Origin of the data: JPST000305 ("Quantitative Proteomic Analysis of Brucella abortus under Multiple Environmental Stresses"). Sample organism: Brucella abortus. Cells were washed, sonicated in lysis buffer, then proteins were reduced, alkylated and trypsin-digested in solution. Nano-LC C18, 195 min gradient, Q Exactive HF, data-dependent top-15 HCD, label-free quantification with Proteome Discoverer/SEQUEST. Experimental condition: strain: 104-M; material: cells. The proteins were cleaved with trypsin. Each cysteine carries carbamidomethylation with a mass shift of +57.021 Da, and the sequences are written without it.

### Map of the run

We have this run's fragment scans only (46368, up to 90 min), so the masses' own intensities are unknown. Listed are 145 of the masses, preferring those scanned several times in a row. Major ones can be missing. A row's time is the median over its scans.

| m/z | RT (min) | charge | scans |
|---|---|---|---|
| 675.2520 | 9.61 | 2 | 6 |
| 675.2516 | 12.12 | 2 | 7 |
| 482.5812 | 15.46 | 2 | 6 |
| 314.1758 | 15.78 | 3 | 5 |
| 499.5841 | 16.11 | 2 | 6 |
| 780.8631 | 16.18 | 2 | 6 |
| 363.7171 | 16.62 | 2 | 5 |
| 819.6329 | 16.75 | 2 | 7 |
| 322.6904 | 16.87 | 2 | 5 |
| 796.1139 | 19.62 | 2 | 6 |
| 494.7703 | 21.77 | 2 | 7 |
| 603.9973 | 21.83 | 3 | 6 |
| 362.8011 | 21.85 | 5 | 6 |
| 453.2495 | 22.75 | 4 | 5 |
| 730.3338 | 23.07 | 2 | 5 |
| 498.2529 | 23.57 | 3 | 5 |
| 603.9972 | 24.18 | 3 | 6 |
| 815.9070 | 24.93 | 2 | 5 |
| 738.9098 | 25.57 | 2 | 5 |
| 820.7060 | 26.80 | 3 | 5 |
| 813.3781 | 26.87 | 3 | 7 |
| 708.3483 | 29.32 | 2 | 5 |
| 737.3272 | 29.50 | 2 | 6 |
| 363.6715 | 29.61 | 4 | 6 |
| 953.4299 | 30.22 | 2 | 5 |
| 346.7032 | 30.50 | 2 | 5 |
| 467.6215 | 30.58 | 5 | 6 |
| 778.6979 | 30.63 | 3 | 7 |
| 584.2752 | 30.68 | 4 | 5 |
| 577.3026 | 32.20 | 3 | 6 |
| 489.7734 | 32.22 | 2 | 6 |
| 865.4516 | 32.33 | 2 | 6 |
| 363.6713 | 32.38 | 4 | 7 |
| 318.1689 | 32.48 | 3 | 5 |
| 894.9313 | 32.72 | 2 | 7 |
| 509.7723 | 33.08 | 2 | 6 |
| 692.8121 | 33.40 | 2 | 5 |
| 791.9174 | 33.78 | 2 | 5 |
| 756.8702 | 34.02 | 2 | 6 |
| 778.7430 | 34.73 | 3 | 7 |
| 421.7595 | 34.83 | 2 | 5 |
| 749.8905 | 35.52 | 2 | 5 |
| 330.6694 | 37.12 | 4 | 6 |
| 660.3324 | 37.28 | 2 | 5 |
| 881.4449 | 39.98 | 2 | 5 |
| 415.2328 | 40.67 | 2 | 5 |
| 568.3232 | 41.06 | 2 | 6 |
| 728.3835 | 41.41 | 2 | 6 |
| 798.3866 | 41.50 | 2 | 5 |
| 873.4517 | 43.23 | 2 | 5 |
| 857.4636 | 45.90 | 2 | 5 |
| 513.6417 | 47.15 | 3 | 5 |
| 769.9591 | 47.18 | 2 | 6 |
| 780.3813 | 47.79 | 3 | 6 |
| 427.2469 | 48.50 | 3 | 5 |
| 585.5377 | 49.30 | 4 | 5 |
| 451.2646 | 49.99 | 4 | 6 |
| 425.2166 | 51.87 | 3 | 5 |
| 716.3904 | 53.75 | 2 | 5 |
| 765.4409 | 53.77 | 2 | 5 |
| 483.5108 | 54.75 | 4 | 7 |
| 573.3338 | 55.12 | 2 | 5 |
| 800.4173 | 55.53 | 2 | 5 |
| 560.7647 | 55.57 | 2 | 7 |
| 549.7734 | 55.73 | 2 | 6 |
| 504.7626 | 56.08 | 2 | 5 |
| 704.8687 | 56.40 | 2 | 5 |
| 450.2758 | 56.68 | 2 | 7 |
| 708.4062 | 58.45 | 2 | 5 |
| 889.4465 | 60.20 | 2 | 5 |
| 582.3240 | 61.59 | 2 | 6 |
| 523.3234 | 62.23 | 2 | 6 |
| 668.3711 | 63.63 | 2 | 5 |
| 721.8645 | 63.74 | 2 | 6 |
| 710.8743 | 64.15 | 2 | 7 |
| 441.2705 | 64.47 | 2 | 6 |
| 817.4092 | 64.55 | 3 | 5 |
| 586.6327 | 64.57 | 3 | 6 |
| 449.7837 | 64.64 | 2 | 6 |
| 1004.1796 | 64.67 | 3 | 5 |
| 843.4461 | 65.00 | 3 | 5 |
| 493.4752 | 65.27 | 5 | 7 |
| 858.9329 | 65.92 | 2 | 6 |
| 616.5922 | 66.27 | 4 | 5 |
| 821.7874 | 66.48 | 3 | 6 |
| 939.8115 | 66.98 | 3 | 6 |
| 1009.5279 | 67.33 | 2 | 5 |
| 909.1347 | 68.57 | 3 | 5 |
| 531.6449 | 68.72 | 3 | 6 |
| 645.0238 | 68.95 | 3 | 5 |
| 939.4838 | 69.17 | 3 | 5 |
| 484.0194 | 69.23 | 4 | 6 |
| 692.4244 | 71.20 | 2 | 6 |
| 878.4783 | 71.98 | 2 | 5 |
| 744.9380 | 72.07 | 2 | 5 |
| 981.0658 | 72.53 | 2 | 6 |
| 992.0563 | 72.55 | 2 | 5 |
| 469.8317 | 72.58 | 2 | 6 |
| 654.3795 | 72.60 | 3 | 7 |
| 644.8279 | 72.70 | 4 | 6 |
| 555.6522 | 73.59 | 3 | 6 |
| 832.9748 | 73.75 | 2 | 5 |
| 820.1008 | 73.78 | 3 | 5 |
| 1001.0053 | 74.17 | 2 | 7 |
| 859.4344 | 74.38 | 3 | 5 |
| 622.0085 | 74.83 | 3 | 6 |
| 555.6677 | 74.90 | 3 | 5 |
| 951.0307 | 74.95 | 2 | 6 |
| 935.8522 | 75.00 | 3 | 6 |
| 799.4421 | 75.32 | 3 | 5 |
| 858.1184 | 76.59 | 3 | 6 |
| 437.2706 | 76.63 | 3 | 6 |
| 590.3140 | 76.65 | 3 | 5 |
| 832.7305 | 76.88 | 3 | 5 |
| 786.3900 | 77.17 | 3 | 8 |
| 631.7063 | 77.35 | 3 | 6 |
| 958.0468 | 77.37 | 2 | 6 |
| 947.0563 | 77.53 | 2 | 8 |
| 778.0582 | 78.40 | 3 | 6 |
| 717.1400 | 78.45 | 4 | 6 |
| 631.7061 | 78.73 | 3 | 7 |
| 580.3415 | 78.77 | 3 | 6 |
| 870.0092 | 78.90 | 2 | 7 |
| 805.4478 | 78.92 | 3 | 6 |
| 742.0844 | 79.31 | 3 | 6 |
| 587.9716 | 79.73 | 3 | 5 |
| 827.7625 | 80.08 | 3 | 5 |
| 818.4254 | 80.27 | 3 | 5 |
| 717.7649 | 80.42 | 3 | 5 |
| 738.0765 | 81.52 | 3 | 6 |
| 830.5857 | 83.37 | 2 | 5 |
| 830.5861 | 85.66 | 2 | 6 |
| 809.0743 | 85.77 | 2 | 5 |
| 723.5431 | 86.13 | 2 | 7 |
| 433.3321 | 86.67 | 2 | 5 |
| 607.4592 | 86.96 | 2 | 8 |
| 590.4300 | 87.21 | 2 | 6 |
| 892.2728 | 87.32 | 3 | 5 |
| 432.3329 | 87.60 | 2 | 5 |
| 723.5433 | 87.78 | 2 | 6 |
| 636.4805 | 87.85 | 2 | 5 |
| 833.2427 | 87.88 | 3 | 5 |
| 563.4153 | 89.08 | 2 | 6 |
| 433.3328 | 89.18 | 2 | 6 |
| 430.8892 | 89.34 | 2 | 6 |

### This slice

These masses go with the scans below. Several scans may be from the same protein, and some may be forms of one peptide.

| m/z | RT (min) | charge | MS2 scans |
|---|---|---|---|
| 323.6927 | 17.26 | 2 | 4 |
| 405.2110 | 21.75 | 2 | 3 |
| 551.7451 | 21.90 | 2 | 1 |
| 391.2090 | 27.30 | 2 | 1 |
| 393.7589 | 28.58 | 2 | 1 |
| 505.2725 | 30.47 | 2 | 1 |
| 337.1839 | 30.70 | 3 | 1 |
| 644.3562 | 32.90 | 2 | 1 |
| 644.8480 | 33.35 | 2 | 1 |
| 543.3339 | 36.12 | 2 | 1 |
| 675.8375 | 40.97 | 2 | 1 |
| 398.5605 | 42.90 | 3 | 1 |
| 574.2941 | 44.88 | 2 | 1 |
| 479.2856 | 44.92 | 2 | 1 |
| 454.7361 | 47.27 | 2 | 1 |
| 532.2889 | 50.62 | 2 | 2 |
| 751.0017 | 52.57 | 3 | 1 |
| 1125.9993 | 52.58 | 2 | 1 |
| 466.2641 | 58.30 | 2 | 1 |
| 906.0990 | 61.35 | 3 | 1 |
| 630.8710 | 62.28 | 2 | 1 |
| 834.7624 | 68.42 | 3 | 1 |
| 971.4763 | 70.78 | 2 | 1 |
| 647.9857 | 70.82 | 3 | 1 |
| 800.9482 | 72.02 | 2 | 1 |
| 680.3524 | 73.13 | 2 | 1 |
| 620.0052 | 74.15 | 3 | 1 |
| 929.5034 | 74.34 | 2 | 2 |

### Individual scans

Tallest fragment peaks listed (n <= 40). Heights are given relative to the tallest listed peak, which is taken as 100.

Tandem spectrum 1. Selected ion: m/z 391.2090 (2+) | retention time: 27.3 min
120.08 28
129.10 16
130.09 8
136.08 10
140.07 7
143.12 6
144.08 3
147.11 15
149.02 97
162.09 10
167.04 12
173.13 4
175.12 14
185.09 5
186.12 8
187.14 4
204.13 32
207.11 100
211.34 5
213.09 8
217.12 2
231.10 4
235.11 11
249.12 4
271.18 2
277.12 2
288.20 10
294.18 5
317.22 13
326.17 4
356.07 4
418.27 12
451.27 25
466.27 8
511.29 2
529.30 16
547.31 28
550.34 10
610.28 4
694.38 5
Call: SFETIGK
Assignment confidence: 99%
Interpreted peaks:
* 147.11 = y1 +K
* 204.13 = y2 +G
* 317.22 = y3 +I
* 418.27 = y4 +T
* 547.31 = y5 +E
* 694.38 = y6 +F
* 130.09 = y1-NH3
* 186.12 = y2-H2O
* 529.30 = y5-H2O
* 207.11 = a2
* 213.09 = internal-ET-H2O
* 231.10 = internal-ET
* 249.12 = internal-FE-CO
* 277.12 = internal-FE
* 120.08 = F immonium

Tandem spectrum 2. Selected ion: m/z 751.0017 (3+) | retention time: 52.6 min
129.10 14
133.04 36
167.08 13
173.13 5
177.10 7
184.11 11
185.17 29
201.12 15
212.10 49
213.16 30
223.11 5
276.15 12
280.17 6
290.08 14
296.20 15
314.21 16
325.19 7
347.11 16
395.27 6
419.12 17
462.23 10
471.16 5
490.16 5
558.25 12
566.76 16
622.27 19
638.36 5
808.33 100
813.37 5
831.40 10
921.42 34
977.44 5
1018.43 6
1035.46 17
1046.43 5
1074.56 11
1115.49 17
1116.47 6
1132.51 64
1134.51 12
Call: LVTVCEEAGCPNIGECWEK
Assignment confidence: 99%
Interpreted peaks:
* 276.15 = y2 +EK
* 462.23 = y3 +W
* 622.27 = y4 +C
* 808.33 = y6 +GE
* 921.42 = y7 +I
* 1035.46 = y8 +N
* 1132.51 = y9 +P
* 566.76 = y9++
* 213.16 = b2 +LV
* 314.21 = b3 +T
* 831.40 = b7
* 129.10 = y1-H2O
* 223.11 = y3-NH3++
* 1018.43 = y8-NH3
* 1115.49 = y9-NH3
* 558.25 = y9-NH3++
* 296.20 = b3-H2O
* 395.27 = b4-H2O
* 185.17 = a2
* 173.13 = internal-VT-CO
* 184.11 = internal-PN-CO
* 201.12 = internal-VT
* 212.10 = internal-PN
* 290.08 = internal-CE
* 325.19 = internal-PNI
* 419.12 = internal-CEE
* 490.16 = internal-CEEA
* 133.04 = C(cam) immonium

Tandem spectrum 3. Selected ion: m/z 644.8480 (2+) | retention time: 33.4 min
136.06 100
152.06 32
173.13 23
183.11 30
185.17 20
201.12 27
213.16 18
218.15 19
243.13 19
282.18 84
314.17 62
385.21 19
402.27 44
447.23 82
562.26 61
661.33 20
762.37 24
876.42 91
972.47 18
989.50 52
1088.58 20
Call: VTVLNTVN[Deamidated]QSGR
Assignment confidence: 98%
Interpreted peaks:
* 447.23 = y4
* 562.26 = y5 +N[Deamidated]
* 661.33 = y6 +V
* 762.37 = y7 +T
* 876.42 = y8 +N
* 989.50 = y9 +L
* 1088.58 = y10 +V
* 201.12 = b2 +VT
* 972.47 = y9-NH3
* 183.11 = b2-H2O
* 282.18 = b3-H2O
* 173.13 = a2
* 185.17 = internal-VL-CO
* 213.16 = internal-VL

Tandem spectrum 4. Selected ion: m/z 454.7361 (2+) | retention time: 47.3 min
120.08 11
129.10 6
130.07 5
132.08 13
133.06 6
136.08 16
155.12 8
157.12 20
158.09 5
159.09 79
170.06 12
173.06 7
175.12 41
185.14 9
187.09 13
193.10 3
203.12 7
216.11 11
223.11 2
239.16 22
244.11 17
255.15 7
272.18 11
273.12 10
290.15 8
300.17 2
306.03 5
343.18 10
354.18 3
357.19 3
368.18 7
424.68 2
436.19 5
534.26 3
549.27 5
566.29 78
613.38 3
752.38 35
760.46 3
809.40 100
Call: VGWLYDR
Assignment confidence: 99%
Interpreted peaks:
* 175.12 = y1 +R
* 290.15 = y2 +D
* 566.29 = y4 +LY
* 752.38 = y5 +W
* 809.40 = y6 +G
* 343.18 = b3 +VGW
* 158.09 = y1-NH3
* 273.12 = y2-NH3
* 436.19 = y3-NH3
* 549.27 = y4-NH3
* 368.18 = y5-NH3++
* 129.10 = a2
* 216.11 = internal-GW-CO
* 244.11 = internal-GW
* 272.18 = internal-WL-CO
* 300.17 = internal-WL
* 357.19 = internal-GWL
* 136.08 = Y immonium
* 159.09 = W immonium

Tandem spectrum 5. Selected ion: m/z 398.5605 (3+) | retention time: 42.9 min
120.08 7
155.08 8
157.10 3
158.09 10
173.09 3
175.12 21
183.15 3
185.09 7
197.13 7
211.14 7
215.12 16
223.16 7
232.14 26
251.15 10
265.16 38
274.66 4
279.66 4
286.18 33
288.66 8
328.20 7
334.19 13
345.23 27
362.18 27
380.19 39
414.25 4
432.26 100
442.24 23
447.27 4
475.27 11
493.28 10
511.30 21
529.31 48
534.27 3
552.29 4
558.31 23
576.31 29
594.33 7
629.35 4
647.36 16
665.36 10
Call: ELHITAPSLGR
Assignment confidence: 99%
Interpreted peaks:
* 175.12 = y1 +R
* 232.14 = y2 +G
* 345.23 = y3 +L
* 432.26 = y4 +S
* 529.31 = y5 +P
* 265.16 = y5++
* 380.19 = b3 +ELH
* 493.28 = b4 +I
* 594.33 = b5 +T
* 665.36 = b6 +A
* 158.09 = y1-NH3
* 328.20 = y3-NH3
* 414.25 = y4-H2O
* 511.30 = y5-H2O
* 362.18 = b3-H2O
* 475.27 = b4-H2O
* 576.31 = b5-H2O
* 288.66 = b5-H2O++
* 647.36 = b6-H2O
* 155.08 = internal-TA-H2O
* 157.10 = internal-PS-CO
* 173.09 = internal-TA
* 185.09 = internal-PS
* 223.16 = internal-LH-CO
* 251.15 = internal-LH
* 286.18 = internal-ITA

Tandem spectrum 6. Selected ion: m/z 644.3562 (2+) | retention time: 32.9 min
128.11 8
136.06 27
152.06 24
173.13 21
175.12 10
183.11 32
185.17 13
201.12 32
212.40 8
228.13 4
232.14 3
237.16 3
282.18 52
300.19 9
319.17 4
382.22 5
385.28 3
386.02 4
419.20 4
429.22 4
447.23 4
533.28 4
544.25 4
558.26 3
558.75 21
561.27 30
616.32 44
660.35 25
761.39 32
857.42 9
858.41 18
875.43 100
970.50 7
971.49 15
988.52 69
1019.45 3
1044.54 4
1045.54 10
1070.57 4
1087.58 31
Compared with scan 3, the neutral mass is about 0.98 Da lighter. Recurring here: scan 3's b2 and y4. Moved by the same mass: scan 3's y5 to 561.27, y6 to 660.35, y7 to 761.39, y8 to 875.43, y9 to 988.52.
Call: VTVLNTVNQSGR
Assignment confidence: 99%
Interpreted peaks:
* 175.12 = y1 +R
* 232.14 = y2 +G
* 319.17 = y3 +S
* 447.23 = y4 +Q
* 561.27 = y5 +N
* 660.35 = y6 +V
* 761.39 = y7 +T
* 875.43 = y8 +N
* 988.52 = y9 +L
* 1087.58 = y10 +V
* 201.12 = b2 +VT
* 300.19 = b3 +V
* 429.22 = y4-H2O
* 544.25 = y5-NH3
* 857.42 = y8-H2O
* 858.41 = y8-NH3
* 970.50 = y9-H2O
* 971.49 = y9-NH3
* 183.11 = b2-H2O
* 282.18 = b3-H2O
* 173.13 = a2
* 228.13 = internal-LN

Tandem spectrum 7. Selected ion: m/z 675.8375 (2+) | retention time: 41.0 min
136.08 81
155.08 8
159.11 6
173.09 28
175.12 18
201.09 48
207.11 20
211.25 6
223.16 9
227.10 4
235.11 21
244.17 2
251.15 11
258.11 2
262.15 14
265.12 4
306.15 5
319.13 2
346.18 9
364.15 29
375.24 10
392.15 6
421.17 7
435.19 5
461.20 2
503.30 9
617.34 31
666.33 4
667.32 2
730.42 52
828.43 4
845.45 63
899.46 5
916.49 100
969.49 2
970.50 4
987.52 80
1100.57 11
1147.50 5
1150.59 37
Call: AEYAADLNQISR
Assignment confidence: 99%
Interpreted peaks:
* 175.12 = y1 +R
* 262.15 = y2 +S
* 375.24 = y3 +I
* 503.30 = y4 +Q
* 617.34 = y5 +N
* 730.42 = y6 +L
* 845.45 = y7 +D
* 916.49 = y8 +A
* 987.52 = y9 +A
* 1150.59 = y10 +Y
* 201.09 = b2 +AE
* 364.15 = b3 +Y
* 435.19 = b4 +A
* 828.43 = y7-NH3
* 899.46 = y8-NH3
* 970.50 = y9-NH3
* 173.09 = a2
* 667.32 = precursor-NH3++
* 207.11 = internal-YA-CO
* 235.11 = internal-YA
* 258.11 = internal-AAD
* 306.15 = internal-YAA
* 421.17 = internal-YAAD
* 136.08 = Y immonium

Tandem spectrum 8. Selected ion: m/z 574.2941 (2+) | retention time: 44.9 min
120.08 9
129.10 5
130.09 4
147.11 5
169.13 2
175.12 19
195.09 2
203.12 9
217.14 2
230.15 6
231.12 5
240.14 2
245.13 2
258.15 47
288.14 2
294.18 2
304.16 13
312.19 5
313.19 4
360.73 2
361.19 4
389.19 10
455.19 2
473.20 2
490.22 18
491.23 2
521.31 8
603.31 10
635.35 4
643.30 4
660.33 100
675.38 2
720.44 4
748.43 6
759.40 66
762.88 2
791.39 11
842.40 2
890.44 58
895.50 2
Call: SGIMVGLGEER
Assignment confidence: 99%
Interpreted peaks:
* 175.12 = y1 +R
* 304.16 = y2 +E
* 490.22 = y4 +GE
* 603.31 = y5 +L
* 660.33 = y6 +G
* 759.40 = y7 +V
* 890.44 = y8 +M
* 258.15 = b3 +SGI
* 389.19 = b4 +M
* 473.20 = y4-NH3
* 643.30 = y6-NH3
* 240.14 = b3-H2O
* 230.15 = a3
* 361.19 = a4
* 203.12 = internal-MV-CO
* 217.14 = internal-IM-CO
* 231.12 = internal-MV
* 245.13 = internal-IM
* 288.14 = internal-MVG

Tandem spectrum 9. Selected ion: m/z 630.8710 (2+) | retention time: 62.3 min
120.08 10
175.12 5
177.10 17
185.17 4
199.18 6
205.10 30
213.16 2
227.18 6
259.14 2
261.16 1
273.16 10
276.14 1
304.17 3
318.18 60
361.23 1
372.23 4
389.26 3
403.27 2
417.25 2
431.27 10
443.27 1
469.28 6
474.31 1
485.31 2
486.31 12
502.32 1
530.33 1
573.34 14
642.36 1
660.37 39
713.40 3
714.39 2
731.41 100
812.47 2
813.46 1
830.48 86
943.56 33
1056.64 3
Call: GFLLVASSPLTR
Assignment confidence: 99%
Interpreted peaks:
* 175.12 = y1 +R
* 486.31 = y4 +PLT
* 573.34 = y5 +S
* 660.37 = y6 +S
* 731.41 = y7 +A
* 830.48 = y8 +V
* 943.56 = y9 +L
* 1056.64 = y10 +L
* 205.10 = b2 +GF
* 318.18 = b3 +L
* 431.27 = b4 +L
* 530.33 = b5 +V
* 259.14 = y2-NH3
* 372.23 = y3-NH3
* 469.28 = y4-NH3
* 642.36 = y6-H2O
* 713.40 = y7-H2O
* 812.47 = y8-H2O
* 177.10 = a2
* 403.27 = a4
* 185.17 = internal-LV-CO
* 199.18 = internal-LL-CO
* 213.16 = internal-LV
* 227.18 = internal-LL
* 120.08 = F immonium

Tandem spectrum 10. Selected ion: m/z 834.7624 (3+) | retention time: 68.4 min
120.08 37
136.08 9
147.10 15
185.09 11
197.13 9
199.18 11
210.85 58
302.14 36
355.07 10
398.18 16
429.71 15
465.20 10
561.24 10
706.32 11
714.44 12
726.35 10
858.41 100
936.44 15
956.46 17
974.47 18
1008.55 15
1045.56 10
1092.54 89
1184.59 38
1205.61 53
Call: GIYETHTTAPILTFVPSIYHGAN
Assignment confidence: 90%
Interpreted peaks:
* 398.18 = y4
* 561.24 = y5 +Y
* 858.41 = y8 +PSI
* 429.71 = y8++
* 1205.61 = y11 +TFV
* 974.47 = b9
* 1184.59 = b11 +PI
* 956.46 = b9-H2O
* 185.09 = internal-PS
* 197.13 = internal-VP
* 120.08 = F immonium
* 136.08 = Y immonium

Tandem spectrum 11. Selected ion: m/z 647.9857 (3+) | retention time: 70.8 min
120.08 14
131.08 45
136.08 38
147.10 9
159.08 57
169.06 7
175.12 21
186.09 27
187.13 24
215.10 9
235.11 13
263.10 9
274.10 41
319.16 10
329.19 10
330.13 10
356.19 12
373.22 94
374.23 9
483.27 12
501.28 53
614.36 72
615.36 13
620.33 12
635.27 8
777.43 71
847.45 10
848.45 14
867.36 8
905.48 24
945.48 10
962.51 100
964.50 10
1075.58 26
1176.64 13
Call: SADVDFMTIGQYLQPTR
Assignment confidence: 99%
Interpreted peaks:
* 175.12 = y1 +R
* 373.22 = y3 +PT
* 501.28 = y4 +Q
* 614.36 = y5 +L
* 777.43 = y6 +Y
* 905.48 = y7 +Q
* 962.51 = y8 +G
* 1075.58 = y9 +I
* 1176.64 = y10 +T
* 274.10 = b3 +SAD
* 635.27 = b6 +VDF
* 867.36 = b8 +MT
* 356.19 = y3-NH3
* 483.27 = y4-H2O
* 945.48 = y8-NH3
* 131.08 = a2
* 186.09 = internal-GQ
* 215.10 = internal-DV
* 235.11 = internal-DF-CO
* 263.10 = internal-DF
* 330.13 = internal-DVD
* 120.08 = F immonium
* 136.08 = Y immonium

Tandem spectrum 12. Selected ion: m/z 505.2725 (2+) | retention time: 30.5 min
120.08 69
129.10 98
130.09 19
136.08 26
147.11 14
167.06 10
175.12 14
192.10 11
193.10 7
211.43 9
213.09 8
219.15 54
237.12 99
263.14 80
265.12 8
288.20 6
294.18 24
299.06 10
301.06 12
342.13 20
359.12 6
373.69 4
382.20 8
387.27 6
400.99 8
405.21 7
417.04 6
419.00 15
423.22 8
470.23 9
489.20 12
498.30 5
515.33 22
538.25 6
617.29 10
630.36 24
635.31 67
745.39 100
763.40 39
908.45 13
Call: FVKPDEFK
Assignment confidence: 99%
Interpreted peaks:
* 147.11 = y1 +K
* 294.18 = y2 +F
* 423.22 = y3 +E
* 538.25 = y4 +D
* 635.31 = y5 +P
* 763.40 = y6 +K
* 382.20 = y6++
* 129.10 = y1-H2O
* 405.21 = y3-H2O
* 617.29 = y5-H2O
* 745.39 = y6-H2O
* 373.69 = y6-NH3++
* 219.15 = a2
* 213.09 = internal-PD
* 342.13 = internal-PDE
* 470.23 = internal-KPDE
* 489.20 = internal-PDEF
* 120.08 = F immonium
Probable second peptide in the scan: TYDDQVLR (2+, m/z 505.25): y1 175.12, b2 265.12, y2 288.20, y3 387.27, y4 515.33, y5 630.36, y7 908.45

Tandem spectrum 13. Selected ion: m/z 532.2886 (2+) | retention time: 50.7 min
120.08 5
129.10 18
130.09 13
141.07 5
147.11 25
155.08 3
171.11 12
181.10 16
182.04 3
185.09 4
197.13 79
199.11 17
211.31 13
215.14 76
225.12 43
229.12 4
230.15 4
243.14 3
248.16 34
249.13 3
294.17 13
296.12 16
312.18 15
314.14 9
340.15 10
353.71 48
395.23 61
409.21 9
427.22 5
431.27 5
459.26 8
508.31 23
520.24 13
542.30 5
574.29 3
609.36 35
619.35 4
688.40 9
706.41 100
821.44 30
Call: ELDPTIFTK
Assignment confidence: 99%
Interpreted peaks:
* 147.11 = y1 +K
* 248.16 = y2 +T
* 395.23 = y3 +F
* 508.31 = y4 +I
* 609.36 = y5 +T
* 706.41 = y6 +P
* 353.71 = y6++
* 821.44 = y7 +D
* 243.14 = b2 +EL
* 130.09 = y1-NH3
* 230.15 = y2-H2O
* 688.40 = y6-H2O
* 225.12 = b2-H2O
* 340.15 = b3-H2O
* 215.14 = a2
* 171.11 = internal-PT-CO
* 181.10 = internal-PT-H2O
* 199.11 = internal-PT
* 229.12 = internal-LD
* 249.13 = internal-FT
* 296.12 = internal-DPT-H2O
* 314.14 = internal-DPT
* 427.22 = internal-LDPT
* 459.26 = internal-PTIF
* 120.08 = F immonium

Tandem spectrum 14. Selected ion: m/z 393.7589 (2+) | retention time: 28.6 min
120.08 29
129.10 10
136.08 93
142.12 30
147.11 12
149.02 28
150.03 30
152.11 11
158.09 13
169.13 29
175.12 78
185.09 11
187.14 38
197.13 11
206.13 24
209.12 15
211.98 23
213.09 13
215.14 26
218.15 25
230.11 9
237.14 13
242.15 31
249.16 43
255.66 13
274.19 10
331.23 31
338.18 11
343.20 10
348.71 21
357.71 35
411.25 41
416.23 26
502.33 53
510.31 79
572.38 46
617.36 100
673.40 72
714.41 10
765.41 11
Call: TIQLLAK
Assignment confidence: 95%
Interpreted peaks:
* 147.11 = y1 +K
* 218.15 = y2 +A
* 331.23 = y3 +L
* 572.38 = y5 +QL
* 215.14 = b2 +TI
* 343.20 = b3 +Q
* 129.10 = y1-H2O
* 197.13 = b2-H2O
* 187.14 = a2

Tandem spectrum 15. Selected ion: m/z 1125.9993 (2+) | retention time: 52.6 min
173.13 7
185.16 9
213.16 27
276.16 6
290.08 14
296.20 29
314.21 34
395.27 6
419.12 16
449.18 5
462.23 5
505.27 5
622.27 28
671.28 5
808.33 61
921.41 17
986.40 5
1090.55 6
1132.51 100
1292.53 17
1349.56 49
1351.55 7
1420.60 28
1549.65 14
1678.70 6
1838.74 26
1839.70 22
Same neutral mass as scan 2, in a different charge state and at about the same time. Shared peaks include that scan's b2, b3, y2, y3, y4, y6, y7 and y9.
Call: LVTVCEEAGCPNIGECWEK
Assignment confidence: 99%
Interpreted peaks:
* 276.16 = y2 +EK
* 462.23 = y3 +W
* 622.27 = y4 +C
* 808.33 = y6 +GE
* 921.41 = y7 +I
* 1132.51 = y9 +PN
* 1292.53 = y10 +C
* 1349.56 = y11 +G
* 1420.60 = y12 +A
* 1549.65 = y13 +E
* 1678.70 = y14 +E
* 1838.74 = y15 +C
* 213.16 = b2 +LV
* 314.21 = b3 +T
* 296.20 = b3-H2O
* 395.27 = b4-H2O
* 185.16 = a2
* 290.08 = internal-CE
* 419.12 = internal-CEE
* 671.28 = internal-PNIGEC

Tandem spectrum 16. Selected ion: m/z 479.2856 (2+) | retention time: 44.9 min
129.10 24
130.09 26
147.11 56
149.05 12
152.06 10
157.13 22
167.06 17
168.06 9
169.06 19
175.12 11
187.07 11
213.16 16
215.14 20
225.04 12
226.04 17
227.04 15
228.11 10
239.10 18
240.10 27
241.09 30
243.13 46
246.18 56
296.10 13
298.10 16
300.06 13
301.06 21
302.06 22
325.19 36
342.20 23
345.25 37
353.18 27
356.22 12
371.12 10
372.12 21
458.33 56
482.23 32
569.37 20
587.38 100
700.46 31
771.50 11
Call: EGALEIVVK
Assignment confidence: 99%
Interpreted peaks:
* 147.11 = y1 +K
* 246.18 = y2 +V
* 345.25 = y3 +V
* 458.33 = y4 +I
* 587.38 = y5 +E
* 700.46 = y6 +L
* 771.50 = y7 +A
* 187.07 = b2 +EG
* 129.10 = y1-H2O
* 130.09 = y1-NH3
* 569.37 = y5-H2O
* 169.06 = b2-H2O
* 240.10 = b3-H2O
* 353.18 = b4-H2O
* 482.23 = b5-H2O
* 213.16 = internal-IV
* 215.14 = internal-LE-CO
* 243.13 = internal-LE
* 342.20 = internal-EIV
* 356.22 = internal-LEI

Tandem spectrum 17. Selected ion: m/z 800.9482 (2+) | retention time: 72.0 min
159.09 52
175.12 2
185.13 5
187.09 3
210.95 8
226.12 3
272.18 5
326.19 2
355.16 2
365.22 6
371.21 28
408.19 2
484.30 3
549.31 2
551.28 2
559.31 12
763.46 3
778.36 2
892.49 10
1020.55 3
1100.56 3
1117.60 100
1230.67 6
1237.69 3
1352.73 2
Call: LAWLPQETILFNR
Assignment confidence: 99%
Interpreted peaks:
* 175.12 = y1 +R
* 549.31 = y4 +LFN
* 892.49 = y7 +ETI
* 1020.55 = y8 +Q
* 1117.60 = y9 +P
* 559.31 = y9++
* 185.13 = b2 +LA
* 371.21 = b3 +W
* 484.30 = b4 +L
* 226.12 = internal-PQ
* 355.16 = internal-PQE
* 159.09 = W immonium

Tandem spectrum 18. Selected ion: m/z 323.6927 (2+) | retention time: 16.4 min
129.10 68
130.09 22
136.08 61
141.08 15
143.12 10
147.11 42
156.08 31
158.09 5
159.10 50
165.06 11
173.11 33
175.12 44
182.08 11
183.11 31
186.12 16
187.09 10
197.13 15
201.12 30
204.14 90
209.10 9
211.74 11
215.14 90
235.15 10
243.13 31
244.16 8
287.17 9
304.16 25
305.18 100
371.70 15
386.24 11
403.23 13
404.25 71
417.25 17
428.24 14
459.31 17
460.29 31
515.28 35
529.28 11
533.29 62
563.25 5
Call: unidentified

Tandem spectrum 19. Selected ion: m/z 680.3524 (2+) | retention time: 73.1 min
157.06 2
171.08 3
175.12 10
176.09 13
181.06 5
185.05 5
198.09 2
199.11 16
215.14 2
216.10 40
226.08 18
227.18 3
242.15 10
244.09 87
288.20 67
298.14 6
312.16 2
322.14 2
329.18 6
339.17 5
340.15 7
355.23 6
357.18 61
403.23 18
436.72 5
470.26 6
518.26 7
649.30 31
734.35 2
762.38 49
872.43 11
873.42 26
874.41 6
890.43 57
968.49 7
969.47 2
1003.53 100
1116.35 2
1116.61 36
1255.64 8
Call: NEILQLMDDLR
Assignment confidence: 99%
Interpreted peaks:
* 175.12 = y1 +R
* 288.20 = y2 +L
* 403.23 = y3 +D
* 518.26 = y4 +D
* 649.30 = y5 +M
* 762.38 = y6 +L
* 890.43 = y7 +Q
* 1003.53 = y8 +L
* 1116.61 = y9 +I
* 244.09 = b2 +NE
* 357.18 = b3 +I
* 470.26 = b4 +L
* 872.43 = y7-H2O
* 873.42 = y7-NH3
* 436.72 = y7-H2O++
* 226.08 = b2-H2O
* 339.17 = b3-H2O
* 340.15 = b3-NH3
* 216.10 = a2
* 329.18 = a3
* 227.18 = internal-IL
* 242.15 = internal-LQ
* 355.23 = internal-ILQ

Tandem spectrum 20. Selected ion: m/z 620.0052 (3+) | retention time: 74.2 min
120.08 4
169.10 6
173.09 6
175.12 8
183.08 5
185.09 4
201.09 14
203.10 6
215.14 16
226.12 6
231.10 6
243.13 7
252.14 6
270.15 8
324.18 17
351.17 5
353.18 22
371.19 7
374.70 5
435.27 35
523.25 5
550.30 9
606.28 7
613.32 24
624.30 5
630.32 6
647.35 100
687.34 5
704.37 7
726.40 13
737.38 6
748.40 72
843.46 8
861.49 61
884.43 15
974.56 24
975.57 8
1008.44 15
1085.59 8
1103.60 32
Call: EAAPATTIEILTPDFLR
Assignment confidence: 99%
Interpreted peaks:
* 175.12 = y1 +R
* 435.27 = y3 +FL
* 550.30 = y4 +D
* 647.35 = y5 +P
* 324.18 = y5++
* 748.40 = y6 +T
* 374.70 = y6++
* 861.49 = y7 +L
* 974.56 = y8 +I
* 1103.60 = y9 +E
* 201.09 = b2 +EA
* 884.43 = b9
* 630.32 = y5-NH3
* 843.46 = y7-H2O
* 1085.59 = y9-H2O
* 183.08 = b2-H2O
* 351.17 = b4-H2O
* 523.25 = b6-H2O
* 624.30 = b7-H2O
* 737.38 = b8-H2O
* 173.09 = a2
* 169.10 = internal-AP
* 185.09 = internal-TT-H2O
* 203.10 = internal-TT
* 215.14 = internal-TI
* 243.13 = internal-IE
* 252.14 = internal-PAT-H2O
* 270.15 = internal-PAT
* 371.19 = internal-PATT
* 613.32 = internal-PATTIE
* 120.08 = F immonium

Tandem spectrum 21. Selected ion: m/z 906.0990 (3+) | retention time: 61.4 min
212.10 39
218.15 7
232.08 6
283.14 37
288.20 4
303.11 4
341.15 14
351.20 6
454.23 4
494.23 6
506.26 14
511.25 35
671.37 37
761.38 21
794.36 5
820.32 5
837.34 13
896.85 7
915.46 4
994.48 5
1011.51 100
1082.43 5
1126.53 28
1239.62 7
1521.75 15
Call: ACAFCNISTGIPNALDPNEPENIAK
Assignment confidence: 90%
Interpreted peaks:
* 218.15 = y2 +AK
* 671.37 = y6
* 1011.51 = y9 +PNE
* 506.26 = y9++
* 1126.53 = y10 +D
* 1239.62 = y11 +L
* 1521.75 = y14 +PNA
* 761.38 = y14++
* 232.08 = b2 +AC
* 303.11 = b3 +A
* 837.34 = b7
* 1082.43 = b10 +STG
* 994.48 = y9-NH3
* 820.32 = b7-NH3
* 212.10 = internal-PN
* 283.14 = internal-PNA
* 341.15 = internal-PNE
* 454.23 = internal-PENI
* 511.25 = internal-PNALD

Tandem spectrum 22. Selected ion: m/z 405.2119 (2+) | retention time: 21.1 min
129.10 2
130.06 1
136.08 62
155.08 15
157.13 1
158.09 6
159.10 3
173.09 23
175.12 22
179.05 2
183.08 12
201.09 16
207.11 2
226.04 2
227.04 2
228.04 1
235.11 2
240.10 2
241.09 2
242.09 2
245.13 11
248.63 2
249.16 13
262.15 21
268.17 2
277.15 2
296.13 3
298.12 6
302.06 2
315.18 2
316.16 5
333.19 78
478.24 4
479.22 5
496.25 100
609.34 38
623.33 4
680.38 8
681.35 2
Call: EALYASR
Assignment confidence: 99%
Interpreted peaks:
* 175.12 = y1 +R
* 262.15 = y2 +S
* 333.19 = y3 +A
* 496.25 = y4 +Y
* 248.63 = y4++
* 609.34 = y5 +L
* 680.38 = y6 +A
* 201.09 = b2 +EA
* 158.09 = y1-NH3
* 245.13 = y2-NH3
* 315.18 = y3-H2O
* 316.16 = y3-NH3
* 478.24 = y4-H2O
* 479.22 = y4-NH3
* 183.08 = b2-H2O
* 173.09 = a2
* 207.11 = internal-YA-CO
* 235.11 = internal-YA
* 249.16 = internal-LY-CO
* 277.15 = internal-LY
* 136.08 = Y immonium

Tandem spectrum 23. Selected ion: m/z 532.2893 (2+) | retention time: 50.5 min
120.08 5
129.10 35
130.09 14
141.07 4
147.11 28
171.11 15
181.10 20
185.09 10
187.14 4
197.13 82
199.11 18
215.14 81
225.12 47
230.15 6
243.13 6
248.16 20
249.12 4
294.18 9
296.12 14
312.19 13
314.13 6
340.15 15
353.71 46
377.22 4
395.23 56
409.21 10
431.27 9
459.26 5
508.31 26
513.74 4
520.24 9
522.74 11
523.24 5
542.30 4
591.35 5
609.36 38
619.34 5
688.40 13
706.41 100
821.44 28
The same precursor as scan 13 and at about the same time. The peaks in common include that scan's y1, y2, y3, y4, y5, y6, y6++ and y7.
Call: ELDPTIFTK
Assignment confidence: 99%
Interpreted peaks:
* 147.11 = y1 +K
* 248.16 = y2 +T
* 395.23 = y3 +F
* 508.31 = y4 +I
* 609.36 = y5 +T
* 706.41 = y6 +P
* 353.71 = y6++
* 821.44 = y7 +D
* 243.13 = b2 +EL
* 130.09 = y1-NH3
* 230.15 = y2-H2O
* 377.22 = y3-H2O
* 591.35 = y5-H2O
* 688.40 = y6-H2O
* 459.26 = y8-NH3++
* 225.12 = b2-H2O
* 340.15 = b3-H2O
* 215.14 = a2
* 171.11 = internal-PT-CO
* 181.10 = internal-PT-H2O
* 199.11 = internal-PT
* 249.12 = internal-FT
* 294.18 = internal-PTI-H2O
* 296.12 = internal-DPT-H2O
* 312.19 = internal-PTI
* 314.13 = internal-DPT
* 120.08 = F immonium

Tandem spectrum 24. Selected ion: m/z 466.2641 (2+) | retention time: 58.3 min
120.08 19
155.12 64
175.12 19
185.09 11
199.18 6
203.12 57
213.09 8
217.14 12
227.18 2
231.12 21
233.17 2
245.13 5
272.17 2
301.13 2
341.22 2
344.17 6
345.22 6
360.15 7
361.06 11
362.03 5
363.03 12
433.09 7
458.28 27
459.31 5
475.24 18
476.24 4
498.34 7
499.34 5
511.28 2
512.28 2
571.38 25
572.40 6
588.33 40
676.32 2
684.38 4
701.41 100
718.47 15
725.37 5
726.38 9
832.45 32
Call: VMLLNWR
Assignment confidence: 99%
Interpreted peaks:
* 175.12 = y1 +R
* 475.24 = y3 +NW
* 588.33 = y4 +L
* 701.41 = y5 +L
* 832.45 = y6 +M
* 231.12 = b2 +VM
* 344.17 = y2-NH3
* 684.38 = y5-NH3
* 203.12 = a2
* 199.18 = internal-LL-CO
* 217.14 = internal-ML-CO
* 227.18 = internal-LL
* 245.13 = internal-ML
* 301.13 = internal-NW
* 341.22 = internal-LLN

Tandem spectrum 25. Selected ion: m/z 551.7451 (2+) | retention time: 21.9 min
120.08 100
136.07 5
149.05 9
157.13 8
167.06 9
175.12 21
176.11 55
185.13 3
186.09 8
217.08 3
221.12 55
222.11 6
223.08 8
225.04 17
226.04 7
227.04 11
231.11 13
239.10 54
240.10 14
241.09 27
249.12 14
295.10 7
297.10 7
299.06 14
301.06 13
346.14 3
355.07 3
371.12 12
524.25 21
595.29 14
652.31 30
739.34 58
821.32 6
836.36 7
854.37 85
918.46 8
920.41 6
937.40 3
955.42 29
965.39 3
Call: FTDSGAGYER
Assignment confidence: 99%
Interpreted peaks:
* 175.12 = y1 +R
* 524.25 = y4 +GYE
* 595.29 = y5 +A
* 652.31 = y6 +G
* 739.34 = y7 +S
* 854.37 = y8 +D
* 955.42 = y9 +T
* 249.12 = b2 +FT
* 836.36 = y8-H2O
* 937.40 = y9-H2O
* 231.11 = b2-H2O
* 346.14 = b3-H2O
* 217.08 = internal-TD
* 120.08 = F immonium

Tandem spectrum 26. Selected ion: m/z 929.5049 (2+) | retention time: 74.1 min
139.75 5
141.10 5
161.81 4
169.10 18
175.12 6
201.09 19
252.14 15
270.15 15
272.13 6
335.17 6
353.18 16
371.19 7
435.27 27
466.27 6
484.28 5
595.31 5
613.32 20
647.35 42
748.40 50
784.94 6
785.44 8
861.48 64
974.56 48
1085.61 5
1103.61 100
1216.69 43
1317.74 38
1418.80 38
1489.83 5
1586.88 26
Same neutral mass as scan 20, at another charge and at about the same time. The peaks in common include that scan's b2, y1, y3, y5, y6, y7, y8 and y9.
Call: EAAPATTIEILTPDFLR
Assignment confidence: 99%
Interpreted peaks:
* 175.12 = y1 +R
* 435.27 = y3 +FL
* 647.35 = y5 +PD
* 748.40 = y6 +T
* 861.48 = y7 +L
* 974.56 = y8 +I
* 1103.61 = y9 +E
* 1216.69 = y10 +I
* 1317.74 = y11 +T
* 1418.80 = y12 +T
* 1489.83 = y13 +A
* 1586.88 = y14 +P
* 201.09 = b2 +EA
* 272.13 = b3 +A
* 1085.61 = y9-H2O
* 784.94 = y14-H2O++
* 785.44 = y14-NH3++
* 141.10 = internal-AP-CO
* 169.10 = internal-AP
* 252.14 = internal-PAT-H2O
* 270.15 = internal-PAT
* 371.19 = internal-PATT
* 484.28 = internal-PATTI
* 613.32 = internal-PATTIE

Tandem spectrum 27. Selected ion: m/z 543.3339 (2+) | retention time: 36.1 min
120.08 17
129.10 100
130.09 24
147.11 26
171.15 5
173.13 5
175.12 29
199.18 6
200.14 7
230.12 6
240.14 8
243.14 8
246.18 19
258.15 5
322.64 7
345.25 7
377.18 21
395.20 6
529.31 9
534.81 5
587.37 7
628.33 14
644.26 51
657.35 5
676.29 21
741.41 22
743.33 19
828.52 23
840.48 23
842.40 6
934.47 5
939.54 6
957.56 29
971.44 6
Against scan 16, the neutral mass is about 128.10 Da heavier. Shared peaks include that scan's y1, y2, y3 and y5.
Call: KEGALEIVVK
Assignment confidence: 99%
Interpreted peaks:
* 147.11 = y1 +K
* 246.18 = y2 +V
* 345.25 = y3 +V
* 587.37 = y5 +EI
* 828.52 = y8 +GAL
* 957.56 = y9 +E
* 258.15 = b2 +KE
* 628.33 = b6
* 741.41 = b7 +I
* 840.48 = b8 +V
* 939.54 = b9 +V
* 129.10 = y1-H2O
* 130.09 = y1-NH3
* 240.14 = b2-H2O
* 534.81 = precursor-NH3++

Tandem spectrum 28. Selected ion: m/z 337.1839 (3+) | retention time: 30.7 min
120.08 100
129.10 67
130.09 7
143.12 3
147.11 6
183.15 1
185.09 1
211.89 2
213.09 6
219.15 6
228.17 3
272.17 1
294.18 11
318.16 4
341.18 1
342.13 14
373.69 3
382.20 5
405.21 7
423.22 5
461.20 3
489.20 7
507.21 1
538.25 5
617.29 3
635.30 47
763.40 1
Same neutral mass as scan 12, at another charge and at about the same time. Recurring here: scan 12's y1, y2, y3, y4, y5, y6 and y6++.
Call: FVKPDEFK
Assignment confidence: 99%
Interpreted peaks:
* 147.11 = y1 +K
* 294.18 = y2 +F
* 423.22 = y3 +E
* 538.25 = y4 +D
* 635.30 = y5 +P
* 318.16 = y5++
* 763.40 = y6 +K
* 382.20 = y6++
* 129.10 = y1-H2O
* 405.21 = y3-H2O
* 617.29 = y5-H2O
* 373.69 = y6-NH3++
* 219.15 = a2
* 185.09 = internal-PD-CO
* 213.09 = internal-PD
* 228.17 = internal-VK
* 341.18 = internal-KPD
* 342.13 = internal-PDE
* 489.20 = internal-PDEF
* 120.08 = F immonium

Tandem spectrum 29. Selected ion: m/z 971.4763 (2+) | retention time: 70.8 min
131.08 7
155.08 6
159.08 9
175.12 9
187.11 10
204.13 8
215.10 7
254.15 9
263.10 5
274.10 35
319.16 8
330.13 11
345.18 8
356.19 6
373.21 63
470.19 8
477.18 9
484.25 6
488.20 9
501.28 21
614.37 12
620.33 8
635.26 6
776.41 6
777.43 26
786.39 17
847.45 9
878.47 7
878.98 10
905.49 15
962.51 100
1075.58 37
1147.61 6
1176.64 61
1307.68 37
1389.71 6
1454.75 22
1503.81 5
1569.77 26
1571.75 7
Same neutral mass as scan 11, at another charge and at about the same time. Recurring here: that scan's y3, y4, y5, y6, y7, y8, y9 and y10.
Call: SADVDFMTIGQYLQPTR
Assignment confidence: 99%
Interpreted peaks:
* 175.12 = y1 +R
* 373.21 = y3 +PT
* 501.28 = y4 +Q
* 614.37 = y5 +L
* 777.43 = y6 +Y
* 905.49 = y7 +Q
* 962.51 = y8 +G
* 1075.58 = y9 +I
* 1176.64 = y10 +T
* 1307.68 = y11 +M
* 1454.75 = y12 +F
* 1569.77 = y13 +D
* 159.08 = b2 +SA
* 274.10 = b3 +D
* 488.20 = b5 +VD
* 635.26 = b6 +F
* 356.19 = y3-NH3
* 484.25 = y4-NH3
* 470.19 = b5-H2O
* 131.08 = a2
* 187.11 = internal-DV-CO
* 215.10 = internal-DV
* 263.10 = internal-DF
* 330.13 = internal-DVD

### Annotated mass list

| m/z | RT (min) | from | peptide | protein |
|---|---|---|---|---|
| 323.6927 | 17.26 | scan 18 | no label | - |
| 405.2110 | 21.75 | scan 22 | EALYASR | lipA |
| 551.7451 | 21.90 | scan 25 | FTDSGAGYER | Potassium channel domain-containing protein (Q57CD5) |
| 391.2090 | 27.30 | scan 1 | SFETIGK | lipA |
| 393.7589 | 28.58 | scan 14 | TIQLLAK | Potassium channel domain-containing protein (Q57CD5) |
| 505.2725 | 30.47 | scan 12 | FVKPDEFK | lipA |
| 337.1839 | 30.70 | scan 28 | FVKPDEFK | lipA |
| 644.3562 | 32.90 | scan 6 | VTVLNTVNQSGR | lipA |
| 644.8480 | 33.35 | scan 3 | VTVLNTVN[Deamidated]QSGR | lipA |
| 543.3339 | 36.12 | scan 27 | KEGALEIVVK | lipA |
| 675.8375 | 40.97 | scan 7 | AEYAADLNQISR | Potassium channel domain-containing protein (Q57CD5) |
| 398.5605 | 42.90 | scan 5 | ELHITAPSLGR | Potassium channel domain-containing protein (Q57CD5) |
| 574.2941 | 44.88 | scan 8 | SGIMVGLGEER | lipA |
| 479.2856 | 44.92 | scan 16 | EGALEIVVK | lipA |
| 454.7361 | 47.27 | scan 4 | VGWLYDR | Potassium channel domain-containing protein (Q57CD5) |
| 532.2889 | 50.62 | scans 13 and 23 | ELDPTIFTK | lipA |
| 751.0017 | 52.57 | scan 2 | LVTVCEEAGCPNIGECWEK | lipA |
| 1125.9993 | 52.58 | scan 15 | LVTVCEEAGCPNIGECWEK | lipA |
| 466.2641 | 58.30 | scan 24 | VMLLNWR | Potassium channel domain-containing protein (Q57CD5) |
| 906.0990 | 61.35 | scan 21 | ACAFCNISTGIPNALDPNEPENIAK | lipA |
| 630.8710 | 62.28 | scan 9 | GFLLVASSPLTR | lipA |
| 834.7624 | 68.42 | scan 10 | GIYETHTTAPILTFVPSIYHGAN | Potassium channel domain-containing protein (Q57CD5) |
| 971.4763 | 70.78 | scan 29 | SADVDFMTIGQYLQPTR | lipA |
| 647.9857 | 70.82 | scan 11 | SADVDFMTIGQYLQPTR | lipA |
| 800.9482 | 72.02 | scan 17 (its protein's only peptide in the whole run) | LAWLPQETILFNR | ureD1 (rests on one peptide) |
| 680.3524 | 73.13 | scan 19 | NEILQLMDDLR | lipA |
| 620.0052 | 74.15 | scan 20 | EAAPATTIEILTPDFLR | lipA |
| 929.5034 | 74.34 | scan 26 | EAAPATTIEILTPDFLR | lipA |

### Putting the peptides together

- Scans 1, 2, 3, 6, 8, 9, 11, 12, 13, 15, 16, 19, 20, 21, 22, 23, 26, 27, 28 and 29: 14 peptides of Lipoyl synthase (lipA, Q57D15). These scans cover residues 2-13, 56-74, 89-113, 150-176, 214-261, 269-283, 286-297 and 314-320 of its 322 residues.
- Scans 4, 5, 7, 10, 14, 24 and 25: 7 peptides of Potassium channel domain-containing protein (BruAb1_1368, Q57CD5). These scans cover residues 27-33, 53-62, 163-169, 205-227, 264-281 and 324-335 of its 341 residues.